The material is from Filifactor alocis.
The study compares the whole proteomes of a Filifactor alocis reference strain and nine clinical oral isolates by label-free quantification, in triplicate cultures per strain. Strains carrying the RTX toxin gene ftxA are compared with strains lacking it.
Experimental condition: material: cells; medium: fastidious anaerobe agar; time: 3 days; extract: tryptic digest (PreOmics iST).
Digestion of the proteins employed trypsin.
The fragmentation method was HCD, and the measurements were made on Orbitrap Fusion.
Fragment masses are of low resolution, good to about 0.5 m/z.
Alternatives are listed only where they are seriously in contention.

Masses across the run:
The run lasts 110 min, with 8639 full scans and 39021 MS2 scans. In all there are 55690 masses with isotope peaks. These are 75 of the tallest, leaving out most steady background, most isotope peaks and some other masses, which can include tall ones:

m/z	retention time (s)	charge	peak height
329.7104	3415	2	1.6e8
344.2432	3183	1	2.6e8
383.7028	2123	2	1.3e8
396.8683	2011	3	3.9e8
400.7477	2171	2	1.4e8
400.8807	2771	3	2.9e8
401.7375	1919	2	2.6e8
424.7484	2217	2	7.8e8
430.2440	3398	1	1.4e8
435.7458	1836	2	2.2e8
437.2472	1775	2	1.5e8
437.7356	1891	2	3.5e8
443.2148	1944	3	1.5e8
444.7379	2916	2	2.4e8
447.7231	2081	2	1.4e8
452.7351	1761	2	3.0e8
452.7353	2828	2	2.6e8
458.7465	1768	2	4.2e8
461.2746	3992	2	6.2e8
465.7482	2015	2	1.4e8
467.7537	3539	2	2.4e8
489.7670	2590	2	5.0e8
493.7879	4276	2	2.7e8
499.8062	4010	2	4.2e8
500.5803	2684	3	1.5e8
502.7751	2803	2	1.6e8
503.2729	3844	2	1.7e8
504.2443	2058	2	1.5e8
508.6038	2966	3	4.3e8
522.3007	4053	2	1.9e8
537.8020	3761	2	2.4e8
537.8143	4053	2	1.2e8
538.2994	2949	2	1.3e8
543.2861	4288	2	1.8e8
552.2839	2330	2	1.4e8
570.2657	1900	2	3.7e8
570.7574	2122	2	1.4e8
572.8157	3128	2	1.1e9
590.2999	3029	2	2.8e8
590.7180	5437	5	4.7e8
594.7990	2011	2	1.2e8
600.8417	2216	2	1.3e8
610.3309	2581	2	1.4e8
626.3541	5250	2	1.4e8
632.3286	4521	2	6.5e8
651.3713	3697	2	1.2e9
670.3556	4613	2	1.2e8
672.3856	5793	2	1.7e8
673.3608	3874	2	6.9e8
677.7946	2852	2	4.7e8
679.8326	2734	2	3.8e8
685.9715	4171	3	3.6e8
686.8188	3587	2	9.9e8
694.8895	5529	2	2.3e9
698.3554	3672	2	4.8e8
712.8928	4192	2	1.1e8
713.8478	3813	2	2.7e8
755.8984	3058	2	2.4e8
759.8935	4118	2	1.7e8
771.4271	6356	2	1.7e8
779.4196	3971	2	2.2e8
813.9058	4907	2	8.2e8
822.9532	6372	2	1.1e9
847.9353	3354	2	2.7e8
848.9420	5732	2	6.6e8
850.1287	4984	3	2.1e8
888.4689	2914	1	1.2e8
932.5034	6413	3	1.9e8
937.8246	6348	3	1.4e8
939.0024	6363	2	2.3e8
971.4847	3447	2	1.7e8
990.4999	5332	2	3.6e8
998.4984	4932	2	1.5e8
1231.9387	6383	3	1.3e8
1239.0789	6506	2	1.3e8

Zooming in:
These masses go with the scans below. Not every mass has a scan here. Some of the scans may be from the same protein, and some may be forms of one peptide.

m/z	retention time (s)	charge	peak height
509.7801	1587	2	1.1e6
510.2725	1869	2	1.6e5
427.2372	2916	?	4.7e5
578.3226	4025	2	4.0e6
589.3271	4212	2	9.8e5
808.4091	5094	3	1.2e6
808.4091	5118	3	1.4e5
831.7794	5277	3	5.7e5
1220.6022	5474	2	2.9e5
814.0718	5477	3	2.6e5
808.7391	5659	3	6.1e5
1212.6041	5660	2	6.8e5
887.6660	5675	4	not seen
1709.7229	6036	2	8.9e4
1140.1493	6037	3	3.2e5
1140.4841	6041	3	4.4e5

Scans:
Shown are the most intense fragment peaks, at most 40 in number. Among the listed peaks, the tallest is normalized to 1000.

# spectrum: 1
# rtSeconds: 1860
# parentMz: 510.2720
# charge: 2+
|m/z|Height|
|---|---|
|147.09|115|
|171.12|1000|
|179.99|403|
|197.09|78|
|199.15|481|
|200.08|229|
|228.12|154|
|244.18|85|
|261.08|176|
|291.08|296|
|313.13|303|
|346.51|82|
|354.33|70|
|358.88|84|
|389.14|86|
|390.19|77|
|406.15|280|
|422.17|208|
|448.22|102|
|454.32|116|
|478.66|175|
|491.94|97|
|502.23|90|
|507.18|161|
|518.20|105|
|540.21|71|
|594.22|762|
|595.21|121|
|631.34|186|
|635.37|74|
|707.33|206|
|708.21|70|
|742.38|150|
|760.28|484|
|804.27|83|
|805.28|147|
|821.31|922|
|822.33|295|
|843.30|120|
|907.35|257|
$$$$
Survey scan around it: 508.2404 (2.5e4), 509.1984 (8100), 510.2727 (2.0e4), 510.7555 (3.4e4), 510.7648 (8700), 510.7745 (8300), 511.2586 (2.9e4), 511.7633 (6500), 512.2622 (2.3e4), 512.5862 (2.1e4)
Sequences that fit:
  VVNISTN(deam)SGK (prob. 0.98)
Protein: Uncharacterized protein (HMPREF0389_01067, D6GQU2)
Matched peaks: y1 at 147.09, y3 at 291.08, y4 at 406.15, y5 at 507.18, y6 at 594.22, y7 at 707.33, y7^2+ at 354.33, y8 at 821.31, b2 at 199.15, b3 at 313.13, y4-17 at 389.14, a2 at 171.12, y6 13C at 595.21, y7 13C at 708.21, y8 13C at 822.33

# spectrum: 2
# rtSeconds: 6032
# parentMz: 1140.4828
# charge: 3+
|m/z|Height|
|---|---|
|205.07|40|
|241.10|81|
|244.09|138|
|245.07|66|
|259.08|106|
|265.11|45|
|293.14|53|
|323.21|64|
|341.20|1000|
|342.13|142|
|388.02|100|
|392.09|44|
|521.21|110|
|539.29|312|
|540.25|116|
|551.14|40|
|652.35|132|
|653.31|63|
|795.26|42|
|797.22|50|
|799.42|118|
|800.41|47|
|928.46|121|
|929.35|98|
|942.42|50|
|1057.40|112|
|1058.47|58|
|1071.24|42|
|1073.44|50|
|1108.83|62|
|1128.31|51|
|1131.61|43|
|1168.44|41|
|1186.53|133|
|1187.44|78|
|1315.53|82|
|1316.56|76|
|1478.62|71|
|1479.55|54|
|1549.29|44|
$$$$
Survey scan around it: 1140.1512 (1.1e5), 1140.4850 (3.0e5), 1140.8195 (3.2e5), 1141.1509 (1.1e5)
Sequences that fit:
  GFISGGYDSEDYEEFDEYEEEEFLPTPPK at M+1 (prob. 0.99)
Protein: Uncharacterized protein (HMPREF0389_01067, D6GQU2)
Matched peaks: y2 at 244.09, y3 at 341.20, y5 at 539.29, y6 at 652.35, y7 at 799.42, y8 at 928.46, y9 at 1057.40, y10 at 1186.53, y11 at 1315.53, y12 at 1478.62, b2 at 205.07, b8 at 797.22, b11 at 1128.31, y3-18 at 323.21, y5-18 at 521.21, y10-18 at 1168.44, y5 13C at 540.25, y6 13C at 653.31, y7 13C at 800.41, y9 13C at 1058.47, y10 13C at 1187.44, y11 13C at 1316.56, y12 13C at 1479.55

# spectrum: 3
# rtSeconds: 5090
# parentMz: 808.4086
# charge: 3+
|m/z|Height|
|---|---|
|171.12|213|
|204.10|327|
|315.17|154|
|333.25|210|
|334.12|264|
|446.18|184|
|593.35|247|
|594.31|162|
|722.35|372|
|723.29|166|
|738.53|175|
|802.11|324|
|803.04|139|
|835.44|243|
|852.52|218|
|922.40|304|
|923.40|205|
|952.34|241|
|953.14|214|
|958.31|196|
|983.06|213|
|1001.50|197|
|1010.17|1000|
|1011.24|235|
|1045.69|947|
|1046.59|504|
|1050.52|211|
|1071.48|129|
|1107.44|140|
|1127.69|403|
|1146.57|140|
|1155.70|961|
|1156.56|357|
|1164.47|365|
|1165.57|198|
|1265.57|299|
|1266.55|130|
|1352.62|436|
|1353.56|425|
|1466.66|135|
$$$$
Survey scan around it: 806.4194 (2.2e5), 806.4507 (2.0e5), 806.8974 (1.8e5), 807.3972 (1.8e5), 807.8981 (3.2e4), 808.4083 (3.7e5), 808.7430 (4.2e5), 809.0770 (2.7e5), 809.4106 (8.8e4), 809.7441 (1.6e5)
Sequences that fit:
  LGYADSITHISTGGGASLEFLEGK (prob. 0.99)
Protein: Phosphoglycerate kinase (pgk, D6GSK8)
Matched peaks: y2 at 204.10, y3 at 333.25, y4 at 446.18, y5 at 593.35, y6 at 722.35, y7 at 835.44, y8 at 922.40, y10 at 1050.52, y11 at 1107.44, y12 at 1164.47, y13 at 1265.57, y14 at 1352.62, y16^2+ at 802.11, y17^2+ at 852.52, y19^2+ at 952.34, y20^2+ at 1010.17, y21^2+ at 1045.69, y23^2+ at 1155.70, b2 at 171.12, b3 at 334.12, b9 at 958.31, b10 at 1071.48, y3-18 at 315.17, y12-18 or y23-18^2+ at 1146.57, y6 13C at 723.29, y8 13C at 923.40, y12 13C at 1165.57, y13 13C at 1266.55, y14 13C at 1353.56

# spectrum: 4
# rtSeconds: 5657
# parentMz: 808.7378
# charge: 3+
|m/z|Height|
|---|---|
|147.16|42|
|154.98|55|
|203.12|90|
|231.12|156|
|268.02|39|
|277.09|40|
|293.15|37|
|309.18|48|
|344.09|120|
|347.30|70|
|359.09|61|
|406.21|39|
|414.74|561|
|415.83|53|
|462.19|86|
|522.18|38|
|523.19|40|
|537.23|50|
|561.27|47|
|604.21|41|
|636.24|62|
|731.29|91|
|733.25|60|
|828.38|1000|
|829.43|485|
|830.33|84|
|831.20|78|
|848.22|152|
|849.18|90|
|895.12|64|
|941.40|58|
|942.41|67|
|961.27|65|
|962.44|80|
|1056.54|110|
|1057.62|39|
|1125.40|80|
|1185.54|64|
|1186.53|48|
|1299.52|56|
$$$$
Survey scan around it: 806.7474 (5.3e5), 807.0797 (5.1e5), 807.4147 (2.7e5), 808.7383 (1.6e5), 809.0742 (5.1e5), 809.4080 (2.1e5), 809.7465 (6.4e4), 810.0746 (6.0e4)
Sequences that fit:
  VMIYEPTQYNEDIPGIVDSLK (prob. 0.99)
Protein: Uncharacterized protein (HMPREF0389_01067, D6GQU2)
Matched peaks: y1 at 147.16, y4 at 462.19, y5 at 561.27, y7 at 731.29, y8 at 828.38, y8^2+ at 414.74, y9 at 941.40, y10 at 1056.54, y11 at 1185.54, y12 at 1299.52, y16^2+ at 895.12, b2 at 231.12, b3 at 344.09, b5 at 636.24, b6 at 733.25, b8 at 962.44, b9 at 1125.40, a2 at 203.12, y8 13C at 829.43, y10 13C at 1057.62, y11 13C at 1186.53

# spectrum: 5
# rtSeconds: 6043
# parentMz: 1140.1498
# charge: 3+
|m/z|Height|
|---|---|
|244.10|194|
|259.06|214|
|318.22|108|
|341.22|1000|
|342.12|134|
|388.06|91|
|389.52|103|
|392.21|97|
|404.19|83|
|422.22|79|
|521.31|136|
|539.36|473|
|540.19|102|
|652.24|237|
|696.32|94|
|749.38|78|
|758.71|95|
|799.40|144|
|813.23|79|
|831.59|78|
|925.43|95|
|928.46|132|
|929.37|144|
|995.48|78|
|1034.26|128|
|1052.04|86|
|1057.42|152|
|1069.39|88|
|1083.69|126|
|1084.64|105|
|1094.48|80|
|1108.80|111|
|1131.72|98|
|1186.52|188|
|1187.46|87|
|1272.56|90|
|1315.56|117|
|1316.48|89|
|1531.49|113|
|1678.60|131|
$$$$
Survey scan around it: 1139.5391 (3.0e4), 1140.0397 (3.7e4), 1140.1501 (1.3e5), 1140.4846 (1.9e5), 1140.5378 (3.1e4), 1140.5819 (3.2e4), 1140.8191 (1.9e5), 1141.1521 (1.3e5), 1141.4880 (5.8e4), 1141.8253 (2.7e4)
Sequences that fit:
  GFISGGYDSEDYEEFDEYEEEEFLPTPPK (prob. 0.90)
Protein: Uncharacterized protein (HMPREF0389_01067, D6GQU2)
Matched peaks: y2 at 244.10, y3 at 341.22, y5 at 539.36, y6 at 652.24, y7 at 799.40, y8 at 928.46, y9 at 1057.42, y10 at 1186.52, y11 at 1315.56, b3 at 318.22, y5-18 at 521.31, b10-18 at 995.48, b14-18 at 1531.49, b15-18 at 1678.60, y5 13C at 540.19, y10 13C at 1187.46, y11 13C at 1316.48

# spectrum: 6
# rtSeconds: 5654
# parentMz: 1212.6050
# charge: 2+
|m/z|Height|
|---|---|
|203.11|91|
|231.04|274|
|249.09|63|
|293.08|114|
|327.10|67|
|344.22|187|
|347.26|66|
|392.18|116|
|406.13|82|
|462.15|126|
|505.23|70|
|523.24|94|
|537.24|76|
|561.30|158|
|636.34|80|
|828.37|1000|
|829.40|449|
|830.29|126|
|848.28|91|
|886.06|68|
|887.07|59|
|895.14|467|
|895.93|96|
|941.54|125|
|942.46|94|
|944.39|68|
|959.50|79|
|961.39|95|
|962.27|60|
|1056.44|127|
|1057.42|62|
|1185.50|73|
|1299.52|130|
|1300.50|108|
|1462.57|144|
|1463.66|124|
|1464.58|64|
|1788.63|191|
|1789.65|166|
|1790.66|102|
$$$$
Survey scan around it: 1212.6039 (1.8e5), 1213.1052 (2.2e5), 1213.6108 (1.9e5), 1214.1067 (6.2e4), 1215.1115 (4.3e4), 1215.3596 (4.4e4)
Same neutral mass as scan 4, in a different charge state and at about the same time. Shared peaks include scan 4's y4, y5, y8, y9, y10, y11, y12 and y16^2+.
Sequences that fit:
  VMIYEPTQYNEDIPGIVDSLK (prob. 0.99)
Protein: Uncharacterized protein (HMPREF0389_01067, D6GQU2)
Matched peaks: y3 at 347.26, y4 at 462.15, y5 at 561.30, y8 at 828.37, y9 at 941.54, y10 at 1056.44, y11 at 1185.50, y12 at 1299.52, y13 at 1462.57, y16 at 1788.63, y16^2+ at 895.14, y17^2+ at 959.50, b2 at 231.04, b3 at 344.22, b5 at 636.34, y16-18^2+ at 886.06, b3-17 at 327.10, b8-18 at 944.39, a2 at 203.11, y8 13C at 829.40, y9 13C at 942.46, y10 13C at 1057.42, y12 13C at 1300.50, y13 13C at 1463.66, y16 13C at 1789.65

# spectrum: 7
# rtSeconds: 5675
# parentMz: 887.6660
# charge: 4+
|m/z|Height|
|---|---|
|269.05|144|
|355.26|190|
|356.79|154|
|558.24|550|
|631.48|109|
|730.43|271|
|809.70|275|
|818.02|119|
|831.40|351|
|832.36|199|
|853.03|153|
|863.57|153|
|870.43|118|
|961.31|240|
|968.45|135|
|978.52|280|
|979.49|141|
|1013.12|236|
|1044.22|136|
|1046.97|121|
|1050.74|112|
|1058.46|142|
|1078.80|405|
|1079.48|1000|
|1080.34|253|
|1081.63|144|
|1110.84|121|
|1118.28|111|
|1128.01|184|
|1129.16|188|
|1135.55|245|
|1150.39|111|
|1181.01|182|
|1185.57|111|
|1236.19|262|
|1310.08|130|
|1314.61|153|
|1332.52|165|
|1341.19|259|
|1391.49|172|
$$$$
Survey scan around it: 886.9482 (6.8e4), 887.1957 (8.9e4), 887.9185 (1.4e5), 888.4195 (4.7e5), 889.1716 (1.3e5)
Sequences that fit: no peptide assigned

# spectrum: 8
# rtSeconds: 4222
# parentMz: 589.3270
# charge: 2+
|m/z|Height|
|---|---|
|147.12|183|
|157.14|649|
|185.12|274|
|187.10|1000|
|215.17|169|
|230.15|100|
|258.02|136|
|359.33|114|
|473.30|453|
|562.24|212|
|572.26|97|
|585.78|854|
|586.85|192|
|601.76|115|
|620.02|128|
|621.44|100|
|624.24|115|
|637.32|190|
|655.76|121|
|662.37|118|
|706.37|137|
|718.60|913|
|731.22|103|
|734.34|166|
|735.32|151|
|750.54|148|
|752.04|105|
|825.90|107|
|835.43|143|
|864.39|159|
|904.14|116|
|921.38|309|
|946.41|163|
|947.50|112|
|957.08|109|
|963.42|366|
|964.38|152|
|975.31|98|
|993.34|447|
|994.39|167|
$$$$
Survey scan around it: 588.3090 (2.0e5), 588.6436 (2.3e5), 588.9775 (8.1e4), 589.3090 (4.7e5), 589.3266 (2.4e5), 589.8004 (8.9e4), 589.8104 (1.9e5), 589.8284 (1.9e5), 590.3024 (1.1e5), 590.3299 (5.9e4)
Sequences that fit:
  TIQEFEAVLK (prob. 0.99)
Protein: Phosphoglycerate kinase (pgk, D6GSK8)
Matched peaks: y1 at 147.12, y3 at 359.33, y6 at 706.37, y7 at 835.43, y8 at 963.42, b2 at 215.17, y8-18^2+ at 473.30, b6-17 at 731.22, a2 at 187.10, y8 13C at 964.38

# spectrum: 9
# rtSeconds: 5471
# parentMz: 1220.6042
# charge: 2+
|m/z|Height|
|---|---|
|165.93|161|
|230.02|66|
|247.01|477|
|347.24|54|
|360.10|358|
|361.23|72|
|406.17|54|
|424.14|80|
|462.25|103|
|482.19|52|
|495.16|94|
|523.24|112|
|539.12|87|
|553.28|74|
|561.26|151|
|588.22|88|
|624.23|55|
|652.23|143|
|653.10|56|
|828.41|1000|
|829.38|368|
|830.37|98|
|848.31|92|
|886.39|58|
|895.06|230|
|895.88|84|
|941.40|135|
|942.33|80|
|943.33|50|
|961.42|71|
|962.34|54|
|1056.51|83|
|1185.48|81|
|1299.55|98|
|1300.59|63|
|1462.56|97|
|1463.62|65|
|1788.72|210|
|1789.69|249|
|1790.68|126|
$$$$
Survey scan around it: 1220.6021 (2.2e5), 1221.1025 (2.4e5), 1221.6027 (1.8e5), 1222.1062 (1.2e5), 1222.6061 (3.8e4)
Compared with scan 6, the neutral mass is about 16.00 Da heavier. Recurring here: scan 6's y8, y9, y10, y11, y12, y13, y16 and y16^2+. Moved by the same mass: scan 6's b2 to 247.01, b3 to 360.10, b5 to 652.23.
Sequences that fit:
  VM(ox)IYEPTQYNEDIPGIVDSLK (prob. 0.99)
Protein: Uncharacterized protein (HMPREF0389_01067, D6GQU2)
Matched peaks: y3 at 347.24, y4 at 462.25, y5 at 561.26, y8 at 828.41, y9 at 941.40, y10 at 1056.51, y11 at 1185.48, y12 at 1299.55, y13 at 1462.56, y16 at 1788.72, y16^2+ at 895.06, b2 at 247.01, b3 at 360.10, b4 at 523.24, b5 at 652.23, b2-17 at 230.02, b8-17 at 961.42, a4 at 495.16, a5 at 624.23, b3 13C at 361.23, b5 13C at 653.10, y8 13C at 829.38, y9 13C at 942.33, b8-17 13C at 962.34, y12 13C at 1300.59, y13 13C at 1463.62, y16 13C at 1789.69

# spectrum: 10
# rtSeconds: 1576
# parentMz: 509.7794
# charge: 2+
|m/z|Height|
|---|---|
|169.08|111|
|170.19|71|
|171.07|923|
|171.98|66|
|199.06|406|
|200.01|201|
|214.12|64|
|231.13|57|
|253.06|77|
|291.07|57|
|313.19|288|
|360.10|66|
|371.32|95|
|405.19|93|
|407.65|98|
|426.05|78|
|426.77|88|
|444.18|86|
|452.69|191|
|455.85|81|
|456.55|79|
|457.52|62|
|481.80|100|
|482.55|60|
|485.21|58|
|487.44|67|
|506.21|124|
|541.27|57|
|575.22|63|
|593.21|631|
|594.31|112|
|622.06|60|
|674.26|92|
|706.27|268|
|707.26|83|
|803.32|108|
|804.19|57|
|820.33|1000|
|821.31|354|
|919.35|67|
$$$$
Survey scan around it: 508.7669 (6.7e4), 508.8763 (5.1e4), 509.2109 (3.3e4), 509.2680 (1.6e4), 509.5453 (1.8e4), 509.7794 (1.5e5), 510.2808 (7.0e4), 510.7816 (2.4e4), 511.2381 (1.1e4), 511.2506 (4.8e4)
Against scan 1, this peptide measures about 0.99 Da lighter. Shared peaks include scan 1's b2, b3 and y3.
Sequences that fit:
  VVNISTNSGK (prob. 0.99)
Protein: Uncharacterized protein (HMPREF0389_01067, D6GQU2)
Matched peaks: y3 at 291.07, y4 at 405.19, y5 at 506.21, y6 at 593.21, y7 at 706.27, y8 at 820.33, y9 at 919.35, b2 at 199.06, b3 at 313.19, y6-18 at 575.22, y8-17 at 803.32, a2 at 171.07, a5 at 485.21, y6 13C at 594.31, y7 13C at 707.26, y8-17 13C at 804.19, y8 13C at 821.31

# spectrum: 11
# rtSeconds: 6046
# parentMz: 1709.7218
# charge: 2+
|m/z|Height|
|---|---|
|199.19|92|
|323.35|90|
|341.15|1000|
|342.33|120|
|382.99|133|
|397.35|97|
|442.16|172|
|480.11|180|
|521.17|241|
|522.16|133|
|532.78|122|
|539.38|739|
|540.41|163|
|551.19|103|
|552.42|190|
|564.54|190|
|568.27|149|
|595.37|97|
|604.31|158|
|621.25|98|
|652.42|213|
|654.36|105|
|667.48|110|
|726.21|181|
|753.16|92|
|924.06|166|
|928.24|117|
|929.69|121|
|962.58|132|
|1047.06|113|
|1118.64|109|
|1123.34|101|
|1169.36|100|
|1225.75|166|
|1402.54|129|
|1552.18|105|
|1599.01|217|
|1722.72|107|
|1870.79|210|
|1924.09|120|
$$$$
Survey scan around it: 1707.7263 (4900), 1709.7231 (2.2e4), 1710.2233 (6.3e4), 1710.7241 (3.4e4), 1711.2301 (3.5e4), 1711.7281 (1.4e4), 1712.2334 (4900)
The same neutral mass as scan 5, in a different charge state and at about the same time. Recurring here: scan 5's y3, y5, y6 and y8.
Sequences that fit:
  GFISGGYDSEDYEEFDEYEEEEFLPTPPK (prob. 0.60)
Protein: Uncharacterized protein (HMPREF0389_01067, D6GQU2), if the peptide is right
Matched peaks: y3 at 341.15, y4 at 442.16, y5 at 539.38, y6 at 652.42, y8 at 928.24, y14 at 1722.72, y5-18 at 521.17, y10-17 at 1169.36, b13-18 at 1402.54, a7 at 654.36, y5 13C at 540.41

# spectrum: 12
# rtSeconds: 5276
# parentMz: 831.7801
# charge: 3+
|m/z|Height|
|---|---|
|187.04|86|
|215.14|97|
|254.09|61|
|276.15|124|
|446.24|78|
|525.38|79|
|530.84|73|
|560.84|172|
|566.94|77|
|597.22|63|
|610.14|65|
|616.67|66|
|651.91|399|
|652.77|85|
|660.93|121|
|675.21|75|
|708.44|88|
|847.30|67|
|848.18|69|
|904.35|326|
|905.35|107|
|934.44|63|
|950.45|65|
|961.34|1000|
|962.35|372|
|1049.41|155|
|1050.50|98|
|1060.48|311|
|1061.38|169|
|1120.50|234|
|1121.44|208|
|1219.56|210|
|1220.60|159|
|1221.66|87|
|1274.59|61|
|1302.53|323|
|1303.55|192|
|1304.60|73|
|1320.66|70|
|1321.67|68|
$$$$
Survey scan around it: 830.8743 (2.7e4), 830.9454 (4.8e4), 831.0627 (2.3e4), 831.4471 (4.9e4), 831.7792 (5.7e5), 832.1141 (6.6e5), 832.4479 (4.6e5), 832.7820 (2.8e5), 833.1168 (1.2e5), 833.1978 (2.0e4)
Sequences that fit:
  AVAEILSHLDAVTIVGGGDSAAAVEK (prob. 0.99)
Protein: Phosphoglycerate kinase (pgk, D6GSK8)
Matched peaks: y2 at 276.15, y4 at 446.24, y7 at 675.21, y9 at 847.30, y10 at 904.35, y11 at 961.34, y12 at 1060.48, y12^2+ at 530.84, y14 at 1274.59, b6 at 597.22, b9 at 934.44, b10 at 1049.41, b10^2+ at 525.38, b11 at 1120.50, b11^2+ at 560.84, b12 at 1219.56, b12^2+ at 610.14, b13 at 1320.66, b13^2+ at 660.93, b13-18 at 1302.53, b13-18^2+ at 651.91, b14-18^2+ or y22^3+ at 708.44, y11 13C at 962.35, b10 13C at 1050.50, y12 13C at 1061.38, b11 13C at 1121.44, b12 13C at 1220.60, b13-18 13C at 1303.55, b13 13C at 1321.67

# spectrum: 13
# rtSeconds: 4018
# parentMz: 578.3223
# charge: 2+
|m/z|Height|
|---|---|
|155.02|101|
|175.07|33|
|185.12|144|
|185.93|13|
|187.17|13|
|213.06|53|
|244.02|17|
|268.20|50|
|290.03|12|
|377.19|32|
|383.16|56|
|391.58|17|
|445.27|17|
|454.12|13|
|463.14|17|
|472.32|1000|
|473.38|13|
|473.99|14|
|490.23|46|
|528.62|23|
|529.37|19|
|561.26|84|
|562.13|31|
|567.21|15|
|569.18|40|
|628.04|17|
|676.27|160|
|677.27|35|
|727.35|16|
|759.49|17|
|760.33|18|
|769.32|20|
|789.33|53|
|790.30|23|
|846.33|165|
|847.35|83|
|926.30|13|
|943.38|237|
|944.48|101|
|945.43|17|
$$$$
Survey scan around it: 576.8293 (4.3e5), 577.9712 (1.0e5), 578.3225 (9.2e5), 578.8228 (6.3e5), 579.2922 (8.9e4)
Sequences that fit:
  VLPGIDAISDR (prob. 0.99)
Protein: Phosphoglycerate kinase (pgk, D6GSK8)
Matched peaks: y1 at 175.07, y3 at 377.19, y4 at 490.23, y5 at 561.26, y6 at 676.27, y7 at 789.33, y8 at 846.33, y9 at 943.38, y9^2+ at 472.32, y10^2+ at 528.62, b2 at 213.06, a2 at 185.12, p-18^2+ at 569.18, y5 13C at 562.13, y6 13C at 677.27, y7 13C at 790.30, y8 13C at 847.35, y9 13C at 944.48

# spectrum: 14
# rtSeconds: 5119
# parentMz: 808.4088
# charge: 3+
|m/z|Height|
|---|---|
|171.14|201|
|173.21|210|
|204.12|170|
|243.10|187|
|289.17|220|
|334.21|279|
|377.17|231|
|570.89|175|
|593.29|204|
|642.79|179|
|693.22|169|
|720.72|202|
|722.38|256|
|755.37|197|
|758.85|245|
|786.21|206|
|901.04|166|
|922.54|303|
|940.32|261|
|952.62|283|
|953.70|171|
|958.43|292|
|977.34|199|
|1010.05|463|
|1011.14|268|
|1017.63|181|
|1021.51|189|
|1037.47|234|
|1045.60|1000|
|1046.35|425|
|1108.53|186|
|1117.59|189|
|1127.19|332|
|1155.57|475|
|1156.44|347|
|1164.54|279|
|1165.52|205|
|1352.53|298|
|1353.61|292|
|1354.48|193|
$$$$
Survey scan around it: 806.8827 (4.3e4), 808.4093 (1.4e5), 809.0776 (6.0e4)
The same precursor as scan 3 and at about the same time. Shared peaks include scan 3's y6, y8, y12, y14, y19^2+, y20^2+, y21^2+ and y23^2+.
Sequences that fit:
  LGYADSITHISTGGGASLEFLEGK (prob. 0.99)
Protein: Phosphoglycerate kinase (pgk, D6GSK8)
Matched peaks: y2 at 204.12, y5 at 593.29, y6 at 722.38, y8 at 922.54, y12 at 1164.54, y14 at 1352.53, y19^2+ at 952.62, y20^2+ at 1010.05, y21^2+ at 1045.60, y22^2+ at 1127.19, y23^2+ at 1155.57, b2 at 171.14, b3 at 334.21, b9 at 958.43, a4 at 377.17, y12 13C at 1165.52, y14 13C at 1353.61

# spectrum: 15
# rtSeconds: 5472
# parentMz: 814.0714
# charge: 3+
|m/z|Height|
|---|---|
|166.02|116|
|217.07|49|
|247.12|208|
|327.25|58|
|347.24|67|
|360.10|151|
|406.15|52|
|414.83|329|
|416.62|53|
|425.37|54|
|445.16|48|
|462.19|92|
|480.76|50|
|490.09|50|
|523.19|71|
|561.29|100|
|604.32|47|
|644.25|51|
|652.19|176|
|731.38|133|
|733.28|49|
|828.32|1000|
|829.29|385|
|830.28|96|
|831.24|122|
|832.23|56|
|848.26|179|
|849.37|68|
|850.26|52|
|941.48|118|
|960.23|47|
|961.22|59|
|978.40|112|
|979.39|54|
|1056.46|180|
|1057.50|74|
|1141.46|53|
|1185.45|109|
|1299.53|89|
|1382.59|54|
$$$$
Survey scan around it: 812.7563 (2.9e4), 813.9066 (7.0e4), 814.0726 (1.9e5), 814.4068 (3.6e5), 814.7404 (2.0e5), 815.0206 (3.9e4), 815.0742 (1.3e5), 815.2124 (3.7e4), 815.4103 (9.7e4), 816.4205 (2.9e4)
The same neutral mass as scan 9, at another charge and at about the same time. Shared peaks include scan 9's y3, y4, y5, y8, y9, y10, y11 and y12.
Sequences that fit:
  VM(ox)IYEPTQYNEDIPGIVDSLK (prob. 0.99)
Protein: Uncharacterized protein (HMPREF0389_01067, D6GQU2)
Matched peaks: y3 at 347.24, y4 at 462.19, y5 at 561.29, y7 at 731.38, y8 at 828.32, y8^2+ at 414.83, y9 at 941.48, y10 at 1056.46, y11 at 1185.45, y12 at 1299.53, b2 at 247.12, b3 at 360.10, b4 at 523.19, b5 at 652.19, b8 at 978.40, b9 at 1141.46, y4-17 at 445.16, y8 13C at 829.29, b8 13C at 979.39, y10 13C at 1057.50

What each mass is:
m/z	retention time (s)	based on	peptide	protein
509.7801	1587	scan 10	VVNISTNSGK	Uncharacterized protein (D6GQU2)
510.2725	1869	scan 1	VVNISTN(deam)SGK	Uncharacterized protein (D6GQU2)
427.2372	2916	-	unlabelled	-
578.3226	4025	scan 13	VLPGIDAISDR	pgk
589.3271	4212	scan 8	TIQEFEAVLK	pgk
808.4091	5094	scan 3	LGYADSITHISTGGGASLEFLEGK	pgk
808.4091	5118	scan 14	LGYADSITHISTGGGASLEFLEGK	pgk
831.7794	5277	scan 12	AVAEILSHLDAVTIVGGGDSAAAVEK	pgk
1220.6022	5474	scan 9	VM(ox)IYEPTQYNEDIPGIVDSLK	Uncharacterized protein (D6GQU2)
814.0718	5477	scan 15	VM(ox)IYEPTQYNEDIPGIVDSLK	Uncharacterized protein (D6GQU2)
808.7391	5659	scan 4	VMIYEPTQYNEDIPGIVDSLK	Uncharacterized protein (D6GQU2)
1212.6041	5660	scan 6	VMIYEPTQYNEDIPGIVDSLK	Uncharacterized protein (D6GQU2)
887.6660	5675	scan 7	unlabelled	-
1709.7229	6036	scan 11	GFISGGYDSEDYEEFDEYEEEEFLPTPPK (uncertain)	Uncharacterized protein (D6GQU2), if the peptide is right
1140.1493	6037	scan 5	GFISGGYDSEDYEEFDEYEEEEFLPTPPK	Uncharacterized protein (D6GQU2)
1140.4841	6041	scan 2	GFISGGYDSEDYEEFDEYEEEEFLPTPPK at M+1	Uncharacterized protein (D6GQU2)

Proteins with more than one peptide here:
- Scans 1, 2, 4, 5, 6, 9, 10 and 15: 3 peptides of Uncharacterized protein (HMPREF0389_01067, D6GQU2). These scans cover residues 11-39, 45-54 and 60-80 of its 150 residues. Scan 11 may belong here too.
- Scans 3, 8, 12, 13 and 14: 4 peptides of Phosphoglycerate kinase (pgk, D6GSK8). These scans cover residues 302-311 and 336-396 of its 396 residues.